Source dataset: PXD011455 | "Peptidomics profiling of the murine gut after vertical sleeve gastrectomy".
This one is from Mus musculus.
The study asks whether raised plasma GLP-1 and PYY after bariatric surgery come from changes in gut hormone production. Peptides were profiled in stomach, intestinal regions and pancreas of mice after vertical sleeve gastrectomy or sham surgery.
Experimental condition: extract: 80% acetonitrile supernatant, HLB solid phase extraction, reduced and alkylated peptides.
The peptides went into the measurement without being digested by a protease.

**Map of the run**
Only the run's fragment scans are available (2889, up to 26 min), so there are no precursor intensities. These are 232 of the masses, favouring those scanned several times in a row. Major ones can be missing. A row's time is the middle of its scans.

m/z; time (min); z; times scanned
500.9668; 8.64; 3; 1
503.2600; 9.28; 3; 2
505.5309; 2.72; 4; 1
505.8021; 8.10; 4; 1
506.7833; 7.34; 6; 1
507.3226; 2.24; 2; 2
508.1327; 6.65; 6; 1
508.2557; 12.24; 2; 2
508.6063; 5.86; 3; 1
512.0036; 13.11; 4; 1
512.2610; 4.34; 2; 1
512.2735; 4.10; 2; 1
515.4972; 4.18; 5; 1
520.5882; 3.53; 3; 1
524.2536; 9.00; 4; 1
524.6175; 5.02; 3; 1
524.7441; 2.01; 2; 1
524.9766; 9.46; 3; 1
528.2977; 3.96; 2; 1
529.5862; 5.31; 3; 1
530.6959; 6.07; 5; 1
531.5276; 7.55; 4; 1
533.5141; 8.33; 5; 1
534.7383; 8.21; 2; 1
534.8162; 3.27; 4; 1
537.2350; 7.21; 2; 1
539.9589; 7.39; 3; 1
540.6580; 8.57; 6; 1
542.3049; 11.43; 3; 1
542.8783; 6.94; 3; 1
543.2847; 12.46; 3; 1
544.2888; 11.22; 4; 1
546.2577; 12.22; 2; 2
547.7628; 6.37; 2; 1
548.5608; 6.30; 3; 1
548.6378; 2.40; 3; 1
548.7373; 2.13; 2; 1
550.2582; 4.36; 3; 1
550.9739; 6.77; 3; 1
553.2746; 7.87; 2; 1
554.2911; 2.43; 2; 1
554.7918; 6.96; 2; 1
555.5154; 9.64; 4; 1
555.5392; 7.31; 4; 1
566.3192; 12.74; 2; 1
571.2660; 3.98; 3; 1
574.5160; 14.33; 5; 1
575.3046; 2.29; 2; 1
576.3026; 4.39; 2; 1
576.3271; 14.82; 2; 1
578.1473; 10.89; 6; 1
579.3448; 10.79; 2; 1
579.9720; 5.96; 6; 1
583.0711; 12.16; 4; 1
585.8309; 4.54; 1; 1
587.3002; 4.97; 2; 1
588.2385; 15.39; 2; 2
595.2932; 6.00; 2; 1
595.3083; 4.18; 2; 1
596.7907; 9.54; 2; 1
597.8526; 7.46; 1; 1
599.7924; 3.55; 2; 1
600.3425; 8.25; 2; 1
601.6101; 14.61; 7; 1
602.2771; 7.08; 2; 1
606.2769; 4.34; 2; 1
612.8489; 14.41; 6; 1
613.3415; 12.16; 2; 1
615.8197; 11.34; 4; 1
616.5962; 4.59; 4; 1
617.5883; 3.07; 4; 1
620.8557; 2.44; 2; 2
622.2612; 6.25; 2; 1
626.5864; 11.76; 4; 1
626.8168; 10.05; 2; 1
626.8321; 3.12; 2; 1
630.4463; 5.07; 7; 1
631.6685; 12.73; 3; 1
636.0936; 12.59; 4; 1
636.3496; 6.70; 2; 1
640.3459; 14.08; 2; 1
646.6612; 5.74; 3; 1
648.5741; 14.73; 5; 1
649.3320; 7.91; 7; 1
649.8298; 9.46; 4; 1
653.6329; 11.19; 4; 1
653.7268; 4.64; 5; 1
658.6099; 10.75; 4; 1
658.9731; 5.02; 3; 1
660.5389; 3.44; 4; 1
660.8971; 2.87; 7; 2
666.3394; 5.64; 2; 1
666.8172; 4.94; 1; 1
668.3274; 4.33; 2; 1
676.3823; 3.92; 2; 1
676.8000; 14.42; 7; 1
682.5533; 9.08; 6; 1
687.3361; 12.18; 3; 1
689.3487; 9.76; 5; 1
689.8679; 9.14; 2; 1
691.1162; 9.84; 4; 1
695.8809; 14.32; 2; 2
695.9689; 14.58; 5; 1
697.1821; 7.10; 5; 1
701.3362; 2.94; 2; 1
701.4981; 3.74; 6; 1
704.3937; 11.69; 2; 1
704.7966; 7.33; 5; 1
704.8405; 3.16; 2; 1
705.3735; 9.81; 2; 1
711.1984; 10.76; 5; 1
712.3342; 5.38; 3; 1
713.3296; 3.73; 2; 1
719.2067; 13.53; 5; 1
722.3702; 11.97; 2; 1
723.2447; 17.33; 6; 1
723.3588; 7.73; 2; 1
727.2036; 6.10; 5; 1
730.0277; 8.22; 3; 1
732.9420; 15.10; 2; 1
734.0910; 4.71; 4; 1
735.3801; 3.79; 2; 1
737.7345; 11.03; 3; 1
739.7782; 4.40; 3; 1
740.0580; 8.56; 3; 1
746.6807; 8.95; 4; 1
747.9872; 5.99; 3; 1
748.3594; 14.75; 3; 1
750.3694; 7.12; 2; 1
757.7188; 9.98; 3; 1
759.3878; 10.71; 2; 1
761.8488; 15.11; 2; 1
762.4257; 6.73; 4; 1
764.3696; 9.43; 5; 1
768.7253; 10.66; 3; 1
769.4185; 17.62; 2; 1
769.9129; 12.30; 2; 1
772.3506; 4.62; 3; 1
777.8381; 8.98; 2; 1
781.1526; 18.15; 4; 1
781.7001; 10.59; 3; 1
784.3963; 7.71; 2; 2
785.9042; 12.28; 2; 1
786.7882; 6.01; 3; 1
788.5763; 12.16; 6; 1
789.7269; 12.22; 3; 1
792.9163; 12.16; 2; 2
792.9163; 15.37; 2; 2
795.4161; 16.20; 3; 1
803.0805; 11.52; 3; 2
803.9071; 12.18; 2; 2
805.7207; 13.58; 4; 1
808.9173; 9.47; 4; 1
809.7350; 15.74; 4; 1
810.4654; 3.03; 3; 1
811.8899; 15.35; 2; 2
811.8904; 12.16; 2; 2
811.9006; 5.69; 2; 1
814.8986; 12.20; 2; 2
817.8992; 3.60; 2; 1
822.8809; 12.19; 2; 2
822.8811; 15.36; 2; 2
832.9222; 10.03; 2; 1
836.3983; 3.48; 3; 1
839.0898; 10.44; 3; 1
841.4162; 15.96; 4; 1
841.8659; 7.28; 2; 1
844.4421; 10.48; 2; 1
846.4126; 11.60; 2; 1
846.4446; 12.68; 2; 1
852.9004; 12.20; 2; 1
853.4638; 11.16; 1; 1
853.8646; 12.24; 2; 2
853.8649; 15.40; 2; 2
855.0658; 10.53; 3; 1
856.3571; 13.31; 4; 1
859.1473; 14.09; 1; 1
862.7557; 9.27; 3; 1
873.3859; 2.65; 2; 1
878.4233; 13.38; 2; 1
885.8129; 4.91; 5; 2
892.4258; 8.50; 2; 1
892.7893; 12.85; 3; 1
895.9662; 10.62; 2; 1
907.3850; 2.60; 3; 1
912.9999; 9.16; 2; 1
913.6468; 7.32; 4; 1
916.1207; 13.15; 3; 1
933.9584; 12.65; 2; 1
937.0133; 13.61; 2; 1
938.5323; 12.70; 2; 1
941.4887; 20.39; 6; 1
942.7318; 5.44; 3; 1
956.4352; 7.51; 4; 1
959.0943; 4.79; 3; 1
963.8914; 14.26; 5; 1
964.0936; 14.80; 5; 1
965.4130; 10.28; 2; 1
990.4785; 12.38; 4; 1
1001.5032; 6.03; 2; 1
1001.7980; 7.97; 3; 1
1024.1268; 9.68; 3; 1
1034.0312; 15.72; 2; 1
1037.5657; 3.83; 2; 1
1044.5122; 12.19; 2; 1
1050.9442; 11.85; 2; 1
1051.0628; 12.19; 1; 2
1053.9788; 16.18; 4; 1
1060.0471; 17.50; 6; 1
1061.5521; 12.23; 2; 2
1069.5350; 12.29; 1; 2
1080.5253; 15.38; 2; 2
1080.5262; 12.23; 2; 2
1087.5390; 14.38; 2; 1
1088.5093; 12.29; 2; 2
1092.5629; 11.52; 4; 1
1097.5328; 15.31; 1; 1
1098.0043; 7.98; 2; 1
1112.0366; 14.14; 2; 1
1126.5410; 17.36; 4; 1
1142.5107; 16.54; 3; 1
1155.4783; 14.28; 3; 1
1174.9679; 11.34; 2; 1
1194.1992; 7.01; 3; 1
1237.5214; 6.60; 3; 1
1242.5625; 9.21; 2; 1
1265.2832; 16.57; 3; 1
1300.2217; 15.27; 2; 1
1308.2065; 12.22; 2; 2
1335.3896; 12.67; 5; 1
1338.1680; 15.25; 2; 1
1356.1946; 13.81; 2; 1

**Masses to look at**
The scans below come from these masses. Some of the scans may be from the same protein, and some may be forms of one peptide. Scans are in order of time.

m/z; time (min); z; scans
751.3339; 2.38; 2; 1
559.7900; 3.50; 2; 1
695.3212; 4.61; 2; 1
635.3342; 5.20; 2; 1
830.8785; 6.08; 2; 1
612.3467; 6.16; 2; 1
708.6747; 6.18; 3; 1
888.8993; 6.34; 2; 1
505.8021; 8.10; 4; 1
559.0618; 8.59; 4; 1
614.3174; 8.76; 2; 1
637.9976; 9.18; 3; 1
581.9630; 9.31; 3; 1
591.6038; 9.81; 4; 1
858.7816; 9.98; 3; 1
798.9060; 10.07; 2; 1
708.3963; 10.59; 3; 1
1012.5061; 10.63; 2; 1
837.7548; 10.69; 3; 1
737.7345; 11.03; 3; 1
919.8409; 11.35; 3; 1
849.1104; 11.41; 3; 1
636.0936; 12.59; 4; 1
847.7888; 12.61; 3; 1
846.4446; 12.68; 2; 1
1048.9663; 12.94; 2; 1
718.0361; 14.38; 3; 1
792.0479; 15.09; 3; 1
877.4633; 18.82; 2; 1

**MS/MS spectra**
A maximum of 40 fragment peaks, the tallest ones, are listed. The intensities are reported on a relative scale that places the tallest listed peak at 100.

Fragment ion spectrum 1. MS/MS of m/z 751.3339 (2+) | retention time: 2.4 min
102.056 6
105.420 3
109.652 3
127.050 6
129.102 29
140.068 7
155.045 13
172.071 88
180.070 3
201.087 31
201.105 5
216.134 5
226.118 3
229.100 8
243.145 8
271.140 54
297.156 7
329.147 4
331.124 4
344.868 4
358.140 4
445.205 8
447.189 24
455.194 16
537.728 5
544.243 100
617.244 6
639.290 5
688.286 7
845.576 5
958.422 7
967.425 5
Leading candidate: GNVAGDSKNDPPMEA (0.90)
From: Elongation factor 1-alpha 1 (Eef1a1, P10126)
Matched peaks: 102.056 Imm-E; 155.045 b2-NH3; 172.071 b2; 201.087 y2-H2O; 201.105 internal PM-CO; 216.134 internal SK; 229.100 internal PM; 243.145 a3; 271.140 b3; 331.124 internal AGDS; 358.140 internal PME; 445.205 internal DSKN; 447.189 y4; 455.194 internal PPME; 544.243 y5; 958.422 b10

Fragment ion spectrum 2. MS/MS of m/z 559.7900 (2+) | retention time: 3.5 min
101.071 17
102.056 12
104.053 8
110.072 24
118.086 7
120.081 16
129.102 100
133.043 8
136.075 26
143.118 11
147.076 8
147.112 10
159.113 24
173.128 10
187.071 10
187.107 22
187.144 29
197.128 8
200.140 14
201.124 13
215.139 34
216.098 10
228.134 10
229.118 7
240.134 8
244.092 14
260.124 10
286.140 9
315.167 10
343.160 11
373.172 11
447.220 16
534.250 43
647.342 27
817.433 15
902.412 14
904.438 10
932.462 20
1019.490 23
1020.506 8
Leading candidate: VSDGLLSGNEK (0.90)
Matched peaks: 102.056 Imm-E; 129.102 y1-H2O; 147.112 y1; 159.113 a2; 187.107 b2; 286.140 internal DGL; 315.167 y6-H2O^2; 373.172 y3-NH3; 447.220 y4; 534.250 y5; 647.342 y6; 817.433 y8; 932.462 y9; 1019.490 y10

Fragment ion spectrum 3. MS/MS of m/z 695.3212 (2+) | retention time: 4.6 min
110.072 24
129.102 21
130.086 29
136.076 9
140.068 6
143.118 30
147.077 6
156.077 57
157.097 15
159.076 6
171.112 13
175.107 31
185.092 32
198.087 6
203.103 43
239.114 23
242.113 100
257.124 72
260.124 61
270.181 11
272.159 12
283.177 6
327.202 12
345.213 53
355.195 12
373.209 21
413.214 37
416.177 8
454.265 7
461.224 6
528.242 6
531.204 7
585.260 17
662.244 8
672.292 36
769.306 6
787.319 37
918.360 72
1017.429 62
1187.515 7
Leading candidate: TTGIVMDSGDGVTH (0.99)
From: Actin, cytoplasmic 1 (Actb, P60710) (or a close relative)
Matched peaks: 110.072 Imm-H; 129.102 internal GV-CO; 143.118 internal GI-CO; 156.077 y1; 157.097 internal GV; 159.076 internal TG; 171.112 internal GI; 175.107 a2; 185.092 b2-H2O; 203.103 b2; 239.114 y2-H2O; 242.113 b3-H2O; 257.124 y2; 260.124 b3; 270.181 internal GIV; 272.159 internal TGI; 345.213 a4; 355.195 b4-H2O; 373.209 b4; 413.214 y4; 454.265 b5-H2O; 528.242 y5; 585.260 y6; 672.292 y7; 769.306 y8-H2O; 787.319 y8; 918.360 y9; 1017.429 y10

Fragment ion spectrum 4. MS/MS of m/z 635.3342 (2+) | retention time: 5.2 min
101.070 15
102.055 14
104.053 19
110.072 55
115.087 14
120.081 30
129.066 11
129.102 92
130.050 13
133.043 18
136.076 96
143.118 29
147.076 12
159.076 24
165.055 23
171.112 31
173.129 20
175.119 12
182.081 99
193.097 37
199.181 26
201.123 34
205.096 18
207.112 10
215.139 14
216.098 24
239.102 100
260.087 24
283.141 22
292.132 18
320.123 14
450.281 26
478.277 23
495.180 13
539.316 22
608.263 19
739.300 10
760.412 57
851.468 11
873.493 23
Leading candidate: ILNHPGQISAGY (0.90)
From: Elongation factor 1-alpha 1 (Eef1a1, P10126) (or a close relative)
Matched peaks: 101.070 Imm-Q; 110.072 Imm-H; 129.066 internal AG; 136.076 Imm-Y; 159.076 internal SA; 173.129 internal IS-CO; 182.081 y1; 199.181 a2; 201.123 internal IS; 216.098 internal SAG; 239.102 y2; 283.141 internal PGQ; 450.281 a4; 478.277 b4; 760.412 b7; 873.493 b8

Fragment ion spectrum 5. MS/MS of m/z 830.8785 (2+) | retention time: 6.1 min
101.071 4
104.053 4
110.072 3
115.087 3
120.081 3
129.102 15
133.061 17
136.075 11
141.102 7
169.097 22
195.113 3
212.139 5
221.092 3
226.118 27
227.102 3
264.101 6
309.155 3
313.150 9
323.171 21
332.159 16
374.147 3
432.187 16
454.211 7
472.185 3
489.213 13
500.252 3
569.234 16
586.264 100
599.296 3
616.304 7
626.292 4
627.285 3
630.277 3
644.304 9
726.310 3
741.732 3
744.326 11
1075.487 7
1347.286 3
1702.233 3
Leading candidate: PAYPAGSPGYNPPQMN (0.99)
From: Galectin-4 (Lgals4, Q8K419)
Matched peaks: 101.071 Imm-Q; 104.053 Imm-M; 133.061 y1; 136.075 Imm-Y; 141.102 a2; 169.097 b2; 195.113 internal PP; 221.092 internal GY; 226.118 internal PQ; 264.101 y2; 309.155 internal NPP; 313.150 internal PAGS; 323.171 internal PPQ; 332.159 b3; 374.147 y3-H2O; 432.187 internal PGYN; 454.211 internal PPQM; 472.185 y4-NH3; 489.213 y4; 500.252 b5; 569.234 y5-NH3; 586.264 y5; 616.304 a7; 626.292 b7-H2O; 644.304 b7; 1075.487 b11

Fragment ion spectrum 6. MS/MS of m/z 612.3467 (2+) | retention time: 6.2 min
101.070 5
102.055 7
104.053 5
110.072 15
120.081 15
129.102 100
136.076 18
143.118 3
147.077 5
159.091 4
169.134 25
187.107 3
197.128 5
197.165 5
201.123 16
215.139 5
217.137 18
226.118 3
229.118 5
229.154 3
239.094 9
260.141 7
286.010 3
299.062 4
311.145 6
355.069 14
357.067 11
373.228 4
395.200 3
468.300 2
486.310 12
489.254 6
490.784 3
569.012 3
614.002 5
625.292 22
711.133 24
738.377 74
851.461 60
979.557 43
Leading candidate: LMKILTERGY (0.95)
From: Actin, cytoplasmic 1 (Actb, P60710) (or a close relative)
Matched peaks: 102.055 Imm-E; 104.053 Imm-M; 136.076 Imm-Y; 197.128 internal LT-H2O; 215.139 internal LT; 217.137 a2; 260.141 internal MK; 373.228 b3; 395.200 y3; 468.300 b4-H2O; 486.310 b4; 625.292 y5; 738.377 y6; 851.461 y7; 979.557 y8

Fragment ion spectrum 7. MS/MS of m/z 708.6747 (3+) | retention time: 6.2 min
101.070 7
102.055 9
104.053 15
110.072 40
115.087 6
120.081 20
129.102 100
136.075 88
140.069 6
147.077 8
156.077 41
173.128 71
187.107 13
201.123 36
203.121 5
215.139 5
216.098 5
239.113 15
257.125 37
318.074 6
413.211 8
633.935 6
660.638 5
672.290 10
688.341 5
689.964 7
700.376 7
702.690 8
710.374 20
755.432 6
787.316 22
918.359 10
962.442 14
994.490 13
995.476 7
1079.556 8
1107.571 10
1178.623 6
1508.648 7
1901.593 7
Against scan 3, this peptide measures about 734.37 Da heavier. Shared peaks include scan 3's y1, y2, y4, y7, y8 and y9. Shifted by that mass: scan 3's b3 to 994.490 (b10 here), b4 to 1107.571 (b11 here).
Leading candidate: SLYASGRTTGIVMDSGDGVTH (0.90)
From: Actin, cytoplasmic 1 (Actb, P60710) (or a close relative)
Matched peaks: 104.053 Imm-M; 110.072 Imm-H; 136.075 Imm-Y; 156.077 y1; 173.128 a2; 201.123 b2; 216.098 internal ASG; 239.113 y2-H2O; 257.125 y2; 413.211 y4; 672.290 y7; 787.316 y8; 918.359 y9; 962.442 y19^2; 994.490 b10; 1107.571 b11

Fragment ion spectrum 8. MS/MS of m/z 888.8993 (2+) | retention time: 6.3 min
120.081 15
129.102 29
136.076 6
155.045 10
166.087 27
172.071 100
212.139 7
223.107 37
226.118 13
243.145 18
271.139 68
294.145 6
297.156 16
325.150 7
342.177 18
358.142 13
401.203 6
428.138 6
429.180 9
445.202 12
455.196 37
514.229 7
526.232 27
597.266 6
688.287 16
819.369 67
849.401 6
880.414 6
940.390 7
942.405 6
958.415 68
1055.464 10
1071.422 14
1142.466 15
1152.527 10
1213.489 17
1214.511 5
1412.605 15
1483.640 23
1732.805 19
Against scan 1, the neutral mass is about 275.13 Da heavier. The peaks in common include that scan's b2, b3 and b10. Shifted by that mass: scan 1's y5 to 819.369 (y8 here).
Leading candidate: GNVAGDSKNDPPMEAAGF (0.99)
From: Elongation factor 1-alpha 1 (Eef1a1, P10126)
Matched peaks: 120.081 Imm-F; 155.045 b2-NH3; 166.087 y1; 172.071 b2; 223.107 y2; 243.145 a3; 271.139 b3; 294.145 y3; 325.150 b4-NH3; 342.177 b4; 358.142 internal PME; 429.180 internal PMEA; 445.202 internal DSKN; 455.196 internal PPME; 514.229 b6; 526.232 internal PPMEA; 597.266 internal PPMEAA; 819.369 y8; 958.415 b10; 1055.464 b11; 1152.527 b12; 1412.605 b14; 1483.640 b15

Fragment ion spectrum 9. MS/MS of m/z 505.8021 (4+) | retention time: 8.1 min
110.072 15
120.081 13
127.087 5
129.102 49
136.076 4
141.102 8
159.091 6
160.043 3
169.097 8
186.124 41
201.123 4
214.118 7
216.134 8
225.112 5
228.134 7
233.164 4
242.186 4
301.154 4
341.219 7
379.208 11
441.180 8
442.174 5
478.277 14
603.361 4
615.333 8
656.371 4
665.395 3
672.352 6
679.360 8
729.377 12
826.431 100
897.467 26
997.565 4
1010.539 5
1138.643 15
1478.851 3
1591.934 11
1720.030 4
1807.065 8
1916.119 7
Leading candidate: NVSKLNILKLAPGGHVGRF (0.99)
From: Large ribosomal subunit protein uL4 (Rpl4, Q9D8E6)
Matched peaks: 110.072 Imm-H; 120.081 Imm-F; 141.102 internal AP-CO; 169.097 internal AP; 186.124 a2; 214.118 b2; 216.134 internal SK; 228.134 internal LN; 242.186 internal KL; 301.154 b3; 341.219 internal LNI; 379.208 y3; 478.277 y4; 615.333 y5; 656.371 b6; 672.352 y6; 729.377 y7; 826.431 y8; 897.467 y9; 1010.539 y10; 1138.643 y11; 1478.851 y14; 1591.934 y15; 1720.030 y16; 1807.065 y17

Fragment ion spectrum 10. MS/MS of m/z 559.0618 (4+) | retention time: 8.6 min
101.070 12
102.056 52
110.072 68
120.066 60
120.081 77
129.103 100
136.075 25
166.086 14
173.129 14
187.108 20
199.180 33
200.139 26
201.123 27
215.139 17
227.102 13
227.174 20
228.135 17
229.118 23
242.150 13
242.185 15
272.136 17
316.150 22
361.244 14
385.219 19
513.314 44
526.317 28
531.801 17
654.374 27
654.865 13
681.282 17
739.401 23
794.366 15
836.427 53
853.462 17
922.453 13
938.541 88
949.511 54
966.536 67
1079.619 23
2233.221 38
Leading candidate: RDLKPENILLDEEGHIKLT (0.50) or RDLKPENILLDEEGHIKIT (0.50)
I/L variants: identical fragment masses.
From: Ribosomal protein S6 kinase alpha-1 (Rps6ka1, P18653) (or a close relative)
Matched peaks (first sequence): 102.056 y1-H2O; 110.072 Imm-H; 120.066 y1; 199.180 internal IL-CO; 200.139 internal NI-CO; 201.123 internal DL-CO; 215.139 y2-H2O; 227.102 internal PE; 227.174 internal IL; 228.135 internal NI; 229.118 internal DL; 242.185 internal LK; 272.136 b2; 361.244 y3; 385.219 b3; 513.314 b4; 531.801 b9-NH3^2; 654.374 b11^2; 739.401 b6; 836.427 b7-NH3; 938.541 a8; 949.511 b8-NH3; 966.536 b8; 1079.619 b9; 2233.221 parent

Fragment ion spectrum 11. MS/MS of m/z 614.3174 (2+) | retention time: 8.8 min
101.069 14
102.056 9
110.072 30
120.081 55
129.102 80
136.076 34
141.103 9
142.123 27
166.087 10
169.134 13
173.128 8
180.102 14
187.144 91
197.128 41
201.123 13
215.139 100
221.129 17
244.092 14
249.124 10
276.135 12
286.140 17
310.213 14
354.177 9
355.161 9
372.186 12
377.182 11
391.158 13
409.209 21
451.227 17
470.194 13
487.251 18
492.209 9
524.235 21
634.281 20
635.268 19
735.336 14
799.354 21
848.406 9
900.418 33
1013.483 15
Leading candidate: ITITFQDKDF (0.98)
From: Galectin-2 (Lgals2, Q9CQW5)
Matched peaks: 120.081 Imm-F; 166.087 y1; 187.144 a2; 197.128 b2-H2O; 215.139 b2; 221.129 internal TF-CO; 244.092 internal QD; 249.124 internal TF; 276.135 internal FQ; 310.213 b3-H2O; 372.186 internal QDK; 377.182 internal TFQ; 391.158 internal FQD; 409.209 y3; 492.209 internal TFQD; 524.235 y4; 634.281 y5-H2O; 635.268 y5-NH3; 799.354 y6; 900.418 y7; 1013.483 y8

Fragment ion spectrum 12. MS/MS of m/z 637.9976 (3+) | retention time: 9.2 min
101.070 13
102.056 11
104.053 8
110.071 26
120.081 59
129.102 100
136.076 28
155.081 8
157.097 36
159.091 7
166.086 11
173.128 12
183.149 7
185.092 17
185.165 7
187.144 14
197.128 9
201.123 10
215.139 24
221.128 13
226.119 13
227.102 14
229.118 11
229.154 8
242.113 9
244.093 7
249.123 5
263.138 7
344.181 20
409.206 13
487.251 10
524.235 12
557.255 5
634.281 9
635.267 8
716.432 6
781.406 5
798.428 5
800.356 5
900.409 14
Relative to scan 11, this peptide measures about 684.35 Da heavier. Recurring here: scan 11's y1, y3, y4 and y7.
Leading candidate: SPGSEVKITITFQDKDF (0.99)
From: Galectin-2 (Lgals2, Q9CQW5)
Matched peaks: 101.070 Imm-Q; 102.056 Imm-E; 120.081 Imm-F; 157.097 a2; 166.086 y1; 185.092 b2; 242.113 b3; 409.206 y3; 524.235 y4; 557.255 b6; 634.281 y5-H2O; 635.267 y5-NH3; 781.406 b8-NH3; 798.428 b8; 900.409 y7

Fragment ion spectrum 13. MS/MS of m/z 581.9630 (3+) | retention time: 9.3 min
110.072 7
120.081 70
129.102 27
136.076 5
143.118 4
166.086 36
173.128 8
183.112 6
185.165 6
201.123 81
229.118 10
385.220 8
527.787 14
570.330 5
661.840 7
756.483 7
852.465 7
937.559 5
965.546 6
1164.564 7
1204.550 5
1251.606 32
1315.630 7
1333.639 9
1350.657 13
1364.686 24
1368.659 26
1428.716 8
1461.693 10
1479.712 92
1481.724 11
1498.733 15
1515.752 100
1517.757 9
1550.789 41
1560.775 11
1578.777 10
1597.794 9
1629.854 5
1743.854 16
Leading candidate: DLSIRC[Carbamidomethyl]GMDRFKVF (0.90)
From: Galectin-4 (Lgals4, Q8K419) (or a close relative)
Matched peaks: 120.081 Imm-F; 166.086 y1; 201.123 a2; 229.118 b2; 1204.550 b10; 1315.630 y10; 1428.716 y11; 1461.693 b12-H2O; 1479.712 b12; 1498.733 y12-NH3; 1515.752 y12; 1550.789 a13; 1560.775 b13-H2O; 1578.777 b13; 1743.854 parent

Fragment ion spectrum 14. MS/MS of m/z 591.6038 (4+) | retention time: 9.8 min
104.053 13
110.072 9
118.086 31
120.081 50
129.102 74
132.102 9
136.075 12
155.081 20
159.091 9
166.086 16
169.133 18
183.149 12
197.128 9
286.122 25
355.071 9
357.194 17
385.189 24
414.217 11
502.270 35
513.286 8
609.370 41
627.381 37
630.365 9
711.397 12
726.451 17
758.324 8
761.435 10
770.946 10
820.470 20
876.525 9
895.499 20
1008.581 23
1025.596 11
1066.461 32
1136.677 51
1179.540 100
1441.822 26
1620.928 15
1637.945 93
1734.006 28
Leading candidate: KIGGIGTVPVGRVETGVLKPGMVV (0.90)
From: Elongation factor 1-alpha 1 (Eef1a1, P10126)
Matched peaks: 104.053 Imm-M; 118.086 y1; 286.122 internal PGM; 385.189 internal PGMV; 414.217 internal KPGM; 502.270 y5; 609.370 b7-H2O; 627.381 b7; 630.365 y6; 726.451 b8; 761.435 b16^2; 770.946 y15^2; 1441.822 y14; 1620.928 b17; 1637.945 y16

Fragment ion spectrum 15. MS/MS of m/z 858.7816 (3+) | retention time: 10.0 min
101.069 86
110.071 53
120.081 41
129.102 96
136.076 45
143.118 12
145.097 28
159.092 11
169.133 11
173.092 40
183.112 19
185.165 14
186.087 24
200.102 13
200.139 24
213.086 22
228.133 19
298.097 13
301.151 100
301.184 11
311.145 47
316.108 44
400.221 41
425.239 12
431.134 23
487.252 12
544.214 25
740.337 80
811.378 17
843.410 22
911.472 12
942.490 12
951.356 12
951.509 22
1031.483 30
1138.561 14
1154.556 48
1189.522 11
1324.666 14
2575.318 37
Leading candidate: TAQVIILNHPGQISAGYAPVLDC[Carbamidomethyl]H (0.90)
From: Elongation factor 1-alpha 1 (Eef1a1, P10126)
Matched peaks: 101.069 Imm-Q; 110.071 Imm-H; 136.076 Imm-Y; 145.097 a2; 173.092 b2; 186.087 internal GQ; 200.102 internal AQ; 200.139 internal QV-CO; 228.133 internal QV; 298.097 y2-H2O; 301.151 b3; 316.108 y2; 400.221 b4; 425.239 internal PVLD; 431.134 y3; 544.214 y4; 740.337 y6; 811.378 y7; 1189.522 y11

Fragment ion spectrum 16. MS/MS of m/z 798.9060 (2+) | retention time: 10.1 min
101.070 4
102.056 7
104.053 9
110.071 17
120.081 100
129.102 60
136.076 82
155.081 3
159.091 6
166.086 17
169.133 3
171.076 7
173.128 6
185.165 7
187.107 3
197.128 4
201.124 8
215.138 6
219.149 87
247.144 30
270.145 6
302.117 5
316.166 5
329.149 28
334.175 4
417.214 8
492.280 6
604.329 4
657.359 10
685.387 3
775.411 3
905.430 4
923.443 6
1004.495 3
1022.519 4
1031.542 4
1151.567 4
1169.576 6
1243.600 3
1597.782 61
Leading candidate: FVSTMSSSIKTVYF (0.99)
From: Core histone macro-H2A.1 (Macroh2a1, Q9QZQ8)
Matched peaks: 104.053 Imm-M; 120.081 Imm-F; 136.076 Imm-Y; 166.086 y1; 173.128 internal SI-CO; 187.107 internal VS; 201.124 internal SI; 219.149 a2; 247.144 b2; 316.166 b3-H2O; 329.149 y2; 334.175 b3; 417.214 b4-H2O; 492.280 internal KTVY; 657.359 y5; 1031.542 y9; 1151.567 b11-H2O; 1169.576 b11

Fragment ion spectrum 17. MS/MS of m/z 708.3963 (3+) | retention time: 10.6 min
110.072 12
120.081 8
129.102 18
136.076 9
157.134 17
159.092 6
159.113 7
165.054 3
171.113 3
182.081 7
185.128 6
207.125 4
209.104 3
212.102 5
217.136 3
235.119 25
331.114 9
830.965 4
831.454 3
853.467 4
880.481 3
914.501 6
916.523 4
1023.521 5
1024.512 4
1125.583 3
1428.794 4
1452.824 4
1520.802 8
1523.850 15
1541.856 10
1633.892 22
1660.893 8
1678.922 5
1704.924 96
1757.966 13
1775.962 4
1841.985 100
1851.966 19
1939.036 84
Leading candidate: ALPHAILRLDLAGRDLTDY (0.90)
From: Actin, cytoplasmic 1 (Actb, P60710) (or a close relative)
Matched peaks: 110.072 Imm-H; 136.076 Imm-Y; 157.134 a2; 182.081 y1; 185.128 b2; 207.125 internal PH-CO; 209.104 internal HA; 235.119 internal PH; 1520.802 y13; 1633.892 y14; 1704.924 y15; 1841.985 y16; 1939.036 y17

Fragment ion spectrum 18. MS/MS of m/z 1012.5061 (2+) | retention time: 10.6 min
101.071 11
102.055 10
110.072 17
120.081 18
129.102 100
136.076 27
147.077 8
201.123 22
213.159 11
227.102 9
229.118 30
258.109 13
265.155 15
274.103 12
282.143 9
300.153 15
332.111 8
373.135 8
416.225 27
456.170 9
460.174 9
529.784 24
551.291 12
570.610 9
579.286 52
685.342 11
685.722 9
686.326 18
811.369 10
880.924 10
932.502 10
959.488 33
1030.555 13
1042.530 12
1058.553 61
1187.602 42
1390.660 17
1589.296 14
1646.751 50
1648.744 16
Leading candidate: ASTRYPPSVVESDAADIVF (0.90)
From: Collagen alpha-3(VI) chain (Col6a3, E9PWQ3)
Matched peaks: 102.055 Imm-E; 120.081 Imm-F; 136.076 Imm-Y; 201.123 internal VE-CO; 213.159 internal IV; 229.118 internal VE; 258.109 internal DAA; 265.155 y2; 274.103 internal SDA; 282.143 internal PPS; 300.153 internal ADI; 373.135 internal DAAD; 416.225 b4; 529.784 b10^2; 551.291 a5; 579.286 b5; 686.326 b13-H2O^2; 959.488 b9; 1058.553 b10; 1187.602 b11; 1646.751 b16

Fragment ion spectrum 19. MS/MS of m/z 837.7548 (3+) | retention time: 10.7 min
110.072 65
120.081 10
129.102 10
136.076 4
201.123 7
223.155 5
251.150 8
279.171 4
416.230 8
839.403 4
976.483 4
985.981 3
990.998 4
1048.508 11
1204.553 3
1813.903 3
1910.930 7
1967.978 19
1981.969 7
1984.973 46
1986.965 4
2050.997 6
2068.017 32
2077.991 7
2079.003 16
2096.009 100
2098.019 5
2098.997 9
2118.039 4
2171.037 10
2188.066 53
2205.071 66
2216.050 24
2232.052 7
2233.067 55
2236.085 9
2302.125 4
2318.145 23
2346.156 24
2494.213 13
Leading candidate: DLSIRC[Carbamidomethyl]GMDRFKVFANGQHLF (0.90)
From: Galectin-4 (Lgals4, Q8K419)
Matched peaks: 110.072 Imm-H; 120.081 Imm-F; 201.123 a2; 223.155 internal HL-CO; 251.150 internal HL; 279.171 y2; 416.230 y3; 1048.508 b18^2; 1204.553 b10; 1910.930 b16; 2068.017 a18; 2077.991 b18-H2O; 2079.003 b18-NH3; 2096.009 b18; 2205.071 a19; 2216.050 b19-NH3; 2233.067 b19; 2318.145 a20; 2346.156 b20

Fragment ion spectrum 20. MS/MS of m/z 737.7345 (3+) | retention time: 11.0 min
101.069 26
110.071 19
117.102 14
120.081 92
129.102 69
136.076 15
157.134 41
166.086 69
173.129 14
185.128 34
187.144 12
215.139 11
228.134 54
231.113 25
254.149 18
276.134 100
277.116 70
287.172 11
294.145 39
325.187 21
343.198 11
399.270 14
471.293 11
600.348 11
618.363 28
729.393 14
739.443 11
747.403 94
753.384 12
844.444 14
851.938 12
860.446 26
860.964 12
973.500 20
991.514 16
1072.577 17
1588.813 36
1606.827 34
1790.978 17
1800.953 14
Leading candidate: ALSAKFEPFSNKGQTLVVQF (0.99)
From: Calreticulin (Calr, P14211)
Matched peaks: 120.081 Imm-F; 157.134 a2; 166.086 y1; 185.128 b2; 187.144 internal TL-CO; 215.139 internal TL; 228.134 internal VQ; 254.149 b3-H2O; 276.134 y2-H2O; 277.116 y2-NH3; 287.172 internal SAK; 294.145 y2; 325.187 b4-H2O; 343.198 b4; 471.293 b5; 600.348 b6-H2O; 618.363 b6; 729.393 b7-H2O; 747.403 b7; 753.384 b14^2; 844.444 b8; 851.938 b16-NH3^2; 860.446 b16^2; 973.500 b9-H2O; 991.514 b9; 1588.813 b15-H2O; 1606.827 b15; 1800.953 b17-H2O

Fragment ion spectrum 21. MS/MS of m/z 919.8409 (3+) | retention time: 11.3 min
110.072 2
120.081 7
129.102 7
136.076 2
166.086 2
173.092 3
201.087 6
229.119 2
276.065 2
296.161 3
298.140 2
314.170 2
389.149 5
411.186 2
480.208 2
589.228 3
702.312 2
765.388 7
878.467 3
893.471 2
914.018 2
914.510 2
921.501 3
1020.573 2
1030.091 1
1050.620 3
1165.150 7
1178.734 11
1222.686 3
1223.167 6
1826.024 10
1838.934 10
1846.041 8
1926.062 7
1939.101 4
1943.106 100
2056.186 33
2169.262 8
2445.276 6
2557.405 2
Leading candidate: EALDC[Carbamidomethyl]ILPPTRPTDKPLRLPLQDV (0.90)
From: Elongation factor 1-alpha 1 (Eef1a1, P10126)
Matched peaks: 173.092 a2; 201.087 b2; 229.119 internal LD; 276.065 internal DC[Carbamidomethyl]; 296.161 b3-H2O; 314.170 b3; 389.149 internal LDC[Carbamidomethyl]; 411.186 b4-H2O; 589.228 b5; 702.312 b6; 914.510 y16-H2O^2; 1050.620 y9; 1165.150 y20^2; 1178.734 y10; 1222.686 y21^2; 1846.041 y16; 1926.062 y17-NH3; 1943.106 y17; 2056.186 y18; 2169.262 y19; 2557.405 y22

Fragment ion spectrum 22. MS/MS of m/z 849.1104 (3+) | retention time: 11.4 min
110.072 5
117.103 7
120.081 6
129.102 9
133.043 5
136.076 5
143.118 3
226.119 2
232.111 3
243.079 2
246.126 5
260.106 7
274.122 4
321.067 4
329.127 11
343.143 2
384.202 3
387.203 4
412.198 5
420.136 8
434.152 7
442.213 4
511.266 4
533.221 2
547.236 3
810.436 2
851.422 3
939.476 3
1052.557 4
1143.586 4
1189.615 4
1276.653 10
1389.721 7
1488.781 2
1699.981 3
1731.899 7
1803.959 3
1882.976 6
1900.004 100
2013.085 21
Leading candidate: VC[Carbamidomethyl]C[Carbamidomethyl]LLPAGWVLSHLESYKKRE (0.99)
From: Cytochrome c oxidase subunit 8A, mitochondrial (Cox8a, Q64445)
Matched peaks: 110.072 Imm-H; 133.043 Imm-C(cam); 136.076 Imm-Y; 232.111 a2; 260.106 b2; 321.067 internal C[Carbamidomethyl]C[Carbamidomethyl]; 387.203 internal C[Carbamidomethyl]LL; 420.136 b3; 533.221 b4; 810.436 y6; 939.476 y7; 1052.557 y8; 1143.586 y19^2; 1189.615 y9; 1276.653 y10; 1389.721 y11; 1488.781 y12; 1731.899 y14; 1882.976 y16-NH3; 1900.004 y16; 2013.085 y17

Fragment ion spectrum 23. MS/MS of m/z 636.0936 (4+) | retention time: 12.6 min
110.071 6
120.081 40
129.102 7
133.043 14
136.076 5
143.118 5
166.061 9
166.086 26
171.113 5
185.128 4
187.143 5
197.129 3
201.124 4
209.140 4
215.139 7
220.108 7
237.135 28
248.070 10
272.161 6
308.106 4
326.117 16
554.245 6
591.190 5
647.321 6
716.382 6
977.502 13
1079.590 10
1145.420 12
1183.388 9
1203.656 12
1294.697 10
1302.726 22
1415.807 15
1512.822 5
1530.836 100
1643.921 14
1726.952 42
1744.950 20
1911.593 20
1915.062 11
Leading candidate: VHSKPAREQLGVLDITIGLTSC[Carbamidomethyl]F (0.90)
From: Cytochrome c oxidase subunit 8A, mitochondrial (Cox8a, Q64445)
Matched peaks: 110.071 Imm-H; 120.081 Imm-F; 133.043 Imm-C(cam); 143.118 internal LG-CO; 166.086 y1; 171.113 internal LG; 187.143 internal IT-CO; 197.129 internal IT-H2O; 209.140 a2; 215.139 internal IT; 237.135 b2; 248.070 internal SC[Carbamidomethyl]; 272.161 internal TIG; 308.106 y2-H2O; 326.117 y2; 1203.656 b11; 1302.726 b12; 1415.807 b13; 1512.822 b14-H2O; 1530.836 b14; 1643.921 b15; 1726.952 b16-H2O; 1915.062 b18

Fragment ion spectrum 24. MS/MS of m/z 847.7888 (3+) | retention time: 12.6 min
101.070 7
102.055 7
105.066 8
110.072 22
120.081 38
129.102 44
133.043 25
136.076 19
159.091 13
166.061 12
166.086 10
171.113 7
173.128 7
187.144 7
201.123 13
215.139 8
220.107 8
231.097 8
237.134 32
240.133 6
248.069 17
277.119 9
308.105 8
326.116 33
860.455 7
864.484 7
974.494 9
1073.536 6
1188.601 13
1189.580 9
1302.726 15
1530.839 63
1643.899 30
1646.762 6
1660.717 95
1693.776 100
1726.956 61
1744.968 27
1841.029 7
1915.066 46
The same neutral mass as scan 23, at another charge and at about the same time. Shared peaks include that scan's b2, b12, b14, b18, y1 and y2.
Leading candidate: VHSKPAREQLGVLDITIGLTSC[Carbamidomethyl]F (0.90)
From: Cytochrome c oxidase subunit 8A, mitochondrial (Cox8a, Q64445)
Matched peaks: 101.070 Imm-Q; 102.055 Imm-E; 110.072 Imm-H; 120.081 Imm-F; 133.043 Imm-C(cam); 166.086 y1; 171.113 internal LG; 187.144 internal IT-CO; 215.139 internal IT; 237.134 b2; 248.069 internal SC[Carbamidomethyl]; 308.105 y2-H2O; 326.116 y2; 1302.726 b12; 1530.839 b14; 1726.956 b16-H2O; 1744.968 b16; 1841.029 b17-NH3; 1915.066 b18

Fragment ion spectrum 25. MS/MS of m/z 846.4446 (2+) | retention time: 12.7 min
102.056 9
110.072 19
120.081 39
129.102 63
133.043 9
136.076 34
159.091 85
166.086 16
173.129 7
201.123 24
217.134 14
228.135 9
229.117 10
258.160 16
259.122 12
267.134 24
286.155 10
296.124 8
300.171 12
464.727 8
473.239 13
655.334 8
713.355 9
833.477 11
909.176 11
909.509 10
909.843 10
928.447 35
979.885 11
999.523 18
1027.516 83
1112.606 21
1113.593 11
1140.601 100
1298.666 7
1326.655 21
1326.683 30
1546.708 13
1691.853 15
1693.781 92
Leading candidate: NLVRDDGSAVIWVTF (0.99)
From: Coactosin-like protein (Cotl1, Q9CQI6)
Matched peaks: 120.081 Imm-F; 159.091 Imm-W; 166.086 y1; 173.129 internal VT-CO; 201.123 internal VT; 228.135 b2; 258.160 internal WV-CO; 267.134 y2; 286.155 internal WV; 300.171 internal IW; 464.727 b9^2; 655.334 b12-NH3^2; 713.355 b6; 928.447 b9; 999.523 a10; 1027.516 b10; 1112.606 a11; 1140.601 b11; 1326.683 b12

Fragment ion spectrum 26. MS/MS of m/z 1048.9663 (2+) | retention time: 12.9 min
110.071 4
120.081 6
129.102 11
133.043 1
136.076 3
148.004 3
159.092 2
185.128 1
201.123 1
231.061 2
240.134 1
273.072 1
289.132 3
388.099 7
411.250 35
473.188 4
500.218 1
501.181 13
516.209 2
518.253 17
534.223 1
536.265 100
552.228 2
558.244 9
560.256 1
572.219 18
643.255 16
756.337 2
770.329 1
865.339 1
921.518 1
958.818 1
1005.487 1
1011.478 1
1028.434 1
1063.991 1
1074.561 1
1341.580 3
Leading candidate: [Acetyl]-DDDIAALVVDNGSGMC[Carbamidomethyl]KAGF (0.90)
From: Actin, cytoplasmic 1 (Actb, P60710)
Matched peaks: 120.081 Imm-F; 133.043 Imm-C(cam); 273.072 b2; 388.099 b3; 473.188 a4; 501.181 b4; 572.219 b5; 643.255 b6; 756.337 b7; 770.329 y7; 1028.434 y10; 1341.580 y13

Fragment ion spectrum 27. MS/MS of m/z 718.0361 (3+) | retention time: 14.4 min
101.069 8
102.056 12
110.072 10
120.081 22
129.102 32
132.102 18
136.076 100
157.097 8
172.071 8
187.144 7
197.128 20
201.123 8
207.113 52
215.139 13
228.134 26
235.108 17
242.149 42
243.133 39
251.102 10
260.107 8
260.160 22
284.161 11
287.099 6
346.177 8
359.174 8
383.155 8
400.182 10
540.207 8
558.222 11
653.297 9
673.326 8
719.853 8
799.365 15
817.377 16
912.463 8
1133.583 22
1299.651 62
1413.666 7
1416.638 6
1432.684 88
Leading candidate: QMVDTLEINGDITLSYVQI (0.90)
From: Galectin-4 (Lgals4, Q8K419)
Matched peaks: 102.056 Imm-E; 132.102 y1; 136.076 Imm-Y; 242.149 y2-H2O; 243.133 y2-NH3; 260.107 b2; 260.160 y2; 287.099 internal NGD; 359.174 b3; 400.182 internal INGD; 558.222 b5-NH3; 799.365 b7-H2O; 817.377 b7; 1413.666 b13-NH3

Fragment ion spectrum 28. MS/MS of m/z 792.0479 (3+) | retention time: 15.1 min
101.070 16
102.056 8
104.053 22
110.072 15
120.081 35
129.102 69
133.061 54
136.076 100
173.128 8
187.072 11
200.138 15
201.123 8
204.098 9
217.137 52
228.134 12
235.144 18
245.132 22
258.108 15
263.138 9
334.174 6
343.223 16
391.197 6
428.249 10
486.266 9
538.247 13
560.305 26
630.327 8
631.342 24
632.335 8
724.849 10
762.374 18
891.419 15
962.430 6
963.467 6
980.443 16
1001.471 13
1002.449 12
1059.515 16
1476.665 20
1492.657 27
Leading candidate: MLFDSESIGIYVQEMAKLDAN (0.90)
From: Core histone macro-H2A.1 (Macroh2a1, Q9QZQ8)
Matched peaks: 101.070 Imm-Q; 102.056 Imm-E; 104.053 Imm-M; 120.081 Imm-F; 133.061 y1; 136.076 Imm-Y; 173.128 internal SI-CO; 187.072 y2-NH3; 200.138 internal AK; 201.123 internal SI; 204.098 y2; 217.137 a2; 228.134 internal VQ; 235.144 internal YV-CO; 245.132 b2; 258.108 internal QE; 263.138 internal YV; 334.174 internal GIY; 391.197 internal YVQ; 428.249 internal AKLD; 560.305 y5; 631.342 y6; 762.374 y7; 891.419 y8; 962.430 b9-H2O; 980.443 b9; 1001.471 y9-H2O; 1002.449 y9-NH3

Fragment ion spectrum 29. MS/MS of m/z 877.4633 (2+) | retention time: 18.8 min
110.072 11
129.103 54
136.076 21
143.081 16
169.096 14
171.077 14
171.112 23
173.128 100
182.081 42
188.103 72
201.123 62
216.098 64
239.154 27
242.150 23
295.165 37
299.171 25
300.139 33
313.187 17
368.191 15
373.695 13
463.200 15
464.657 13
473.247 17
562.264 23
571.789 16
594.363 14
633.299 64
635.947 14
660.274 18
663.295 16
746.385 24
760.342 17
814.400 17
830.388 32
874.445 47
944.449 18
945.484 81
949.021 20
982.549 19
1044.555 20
Leading candidate: PAMYVAIQAVLSLYASG (0.99)
From: Actin, cytoplasmic 1 (Actb, P60710) (or a close relative)
Matched peaks: 136.076 Imm-Y; 169.096 b2; 216.098 y3-H2O; 299.171 internal QAV; 300.139 b3; 313.187 internal AIQ; 463.200 b4; 562.264 b5; 633.299 b6; 746.385 b7; 874.445 b8; 945.484 b9; 1044.555 b10

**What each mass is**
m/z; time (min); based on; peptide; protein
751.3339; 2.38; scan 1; GNVAGDSKNDPPMEA; Eef1a1
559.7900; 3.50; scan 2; VSDGLLSGNEK; -
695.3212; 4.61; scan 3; TTGIVMDSGDGVTH; Actb (or a close relative)
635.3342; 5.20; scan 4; ILNHPGQISAGY; Eef1a1 (or a close relative)
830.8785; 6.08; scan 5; PAYPAGSPGYNPPQMN; Lgals4
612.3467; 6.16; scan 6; LMKILTERGY; Actb (or a close relative)
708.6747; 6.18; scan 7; SLYASGRTTGIVMDSGDGVTH; Actb (or a close relative)
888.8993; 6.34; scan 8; GNVAGDSKNDPPMEAAGF; Eef1a1
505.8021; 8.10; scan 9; NVSKLNILKLAPGGHVGRF; Rpl4
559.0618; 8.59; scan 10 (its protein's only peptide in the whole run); RDLKPENILLDEEGHIKLT (I or L uncertain); Rps6ka1 (or a close relative) (rests on one peptide)
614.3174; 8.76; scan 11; ITITFQDKDF; Lgals2
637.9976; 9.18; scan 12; SPGSEVKITITFQDKDF; Lgals2
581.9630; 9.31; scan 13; DLSIRC[Carbamidomethyl]GMDRFKVF; Lgals4 (or a close relative)
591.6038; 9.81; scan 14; KIGGIGTVPVGRVETGVLKPGMVV; Eef1a1
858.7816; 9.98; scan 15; TAQVIILNHPGQISAGYAPVLDC[Carbamidomethyl]H; Eef1a1
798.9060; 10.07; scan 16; FVSTMSSSIKTVYF; Macroh2a1
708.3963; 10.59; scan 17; ALPHAILRLDLAGRDLTDY; Actb (or a close relative)
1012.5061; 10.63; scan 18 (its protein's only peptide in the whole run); ASTRYPPSVVESDAADIVF; Col6a3 (rests on one peptide)
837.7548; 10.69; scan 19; DLSIRC[Carbamidomethyl]GMDRFKVFANGQHLF; Lgals4
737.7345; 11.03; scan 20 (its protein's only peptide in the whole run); ALSAKFEPFSNKGQTLVVQF; Calr (rests on one peptide)
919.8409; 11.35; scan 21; EALDC[Carbamidomethyl]ILPPTRPTDKPLRLPLQDV; Eef1a1
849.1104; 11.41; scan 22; VC[Carbamidomethyl]C[Carbamidomethyl]LLPAGWVLSHLESYKKRE; Cox8a
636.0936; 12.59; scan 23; VHSKPAREQLGVLDITIGLTSC[Carbamidomethyl]F; Cox8a
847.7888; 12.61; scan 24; VHSKPAREQLGVLDITIGLTSC[Carbamidomethyl]F; Cox8a
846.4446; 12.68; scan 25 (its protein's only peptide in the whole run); NLVRDDGSAVIWVTF; Cotl1 (rests on one peptide)
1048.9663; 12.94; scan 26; [Acetyl]-DDDIAALVVDNGSGMC[Carbamidomethyl]KAGF; Actb
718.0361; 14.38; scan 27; QMVDTLEINGDITLSYVQI; Lgals4
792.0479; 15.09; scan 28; MLFDSESIGIYVQEMAKLDAN; Macroh2a1
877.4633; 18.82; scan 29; PAMYVAIQAVLSLYASG; Actb (or a close relative)

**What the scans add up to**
- Scans 1, 4, 8, 14, 15 and 21: 6 peptides of Elongation factor 1-alpha 1 (Eef1a1, P10126). These scans cover residues 230-253, 255-278 and 323-364 of its 462 residues. 1 of the peptides could also come from a close relative.
- Scans 3, 6, 7, 17, 26 and 29: 6 peptides of Actin, cytoplasmic 1 (Actb, P60710). These scans cover residues 2-21, 130-161 and 170-198 of its 375 residues. 5 of the peptides could also come from a close relative.
- Scans 5, 13, 19 and 27: 4 peptides of Galectin-4 (Lgals4, Q8K419). These scans cover residues 166-181, 278-298 and 308-326 of its 326 residues. 1 of the peptides could also come from a close relative.
- Scans 11 and 12: 2 peptides of Galectin-2 (Lgals2, Q9CQW5). These scans cover residues 77-93 of its 130 residues.
- Scans 16 and 28: 2 peptides of Core histone macro-H2A.1 (Macroh2a1, Q9QZQ8). These scans cover residues 335-369 of its 369 residues.
- Scans 22, 23 and 24: 2 peptides of Cytochrome c oxidase subunit 8A, mitochondrial (Cox8a, Q64445). These scans cover residues 26-69 of its 69 residues.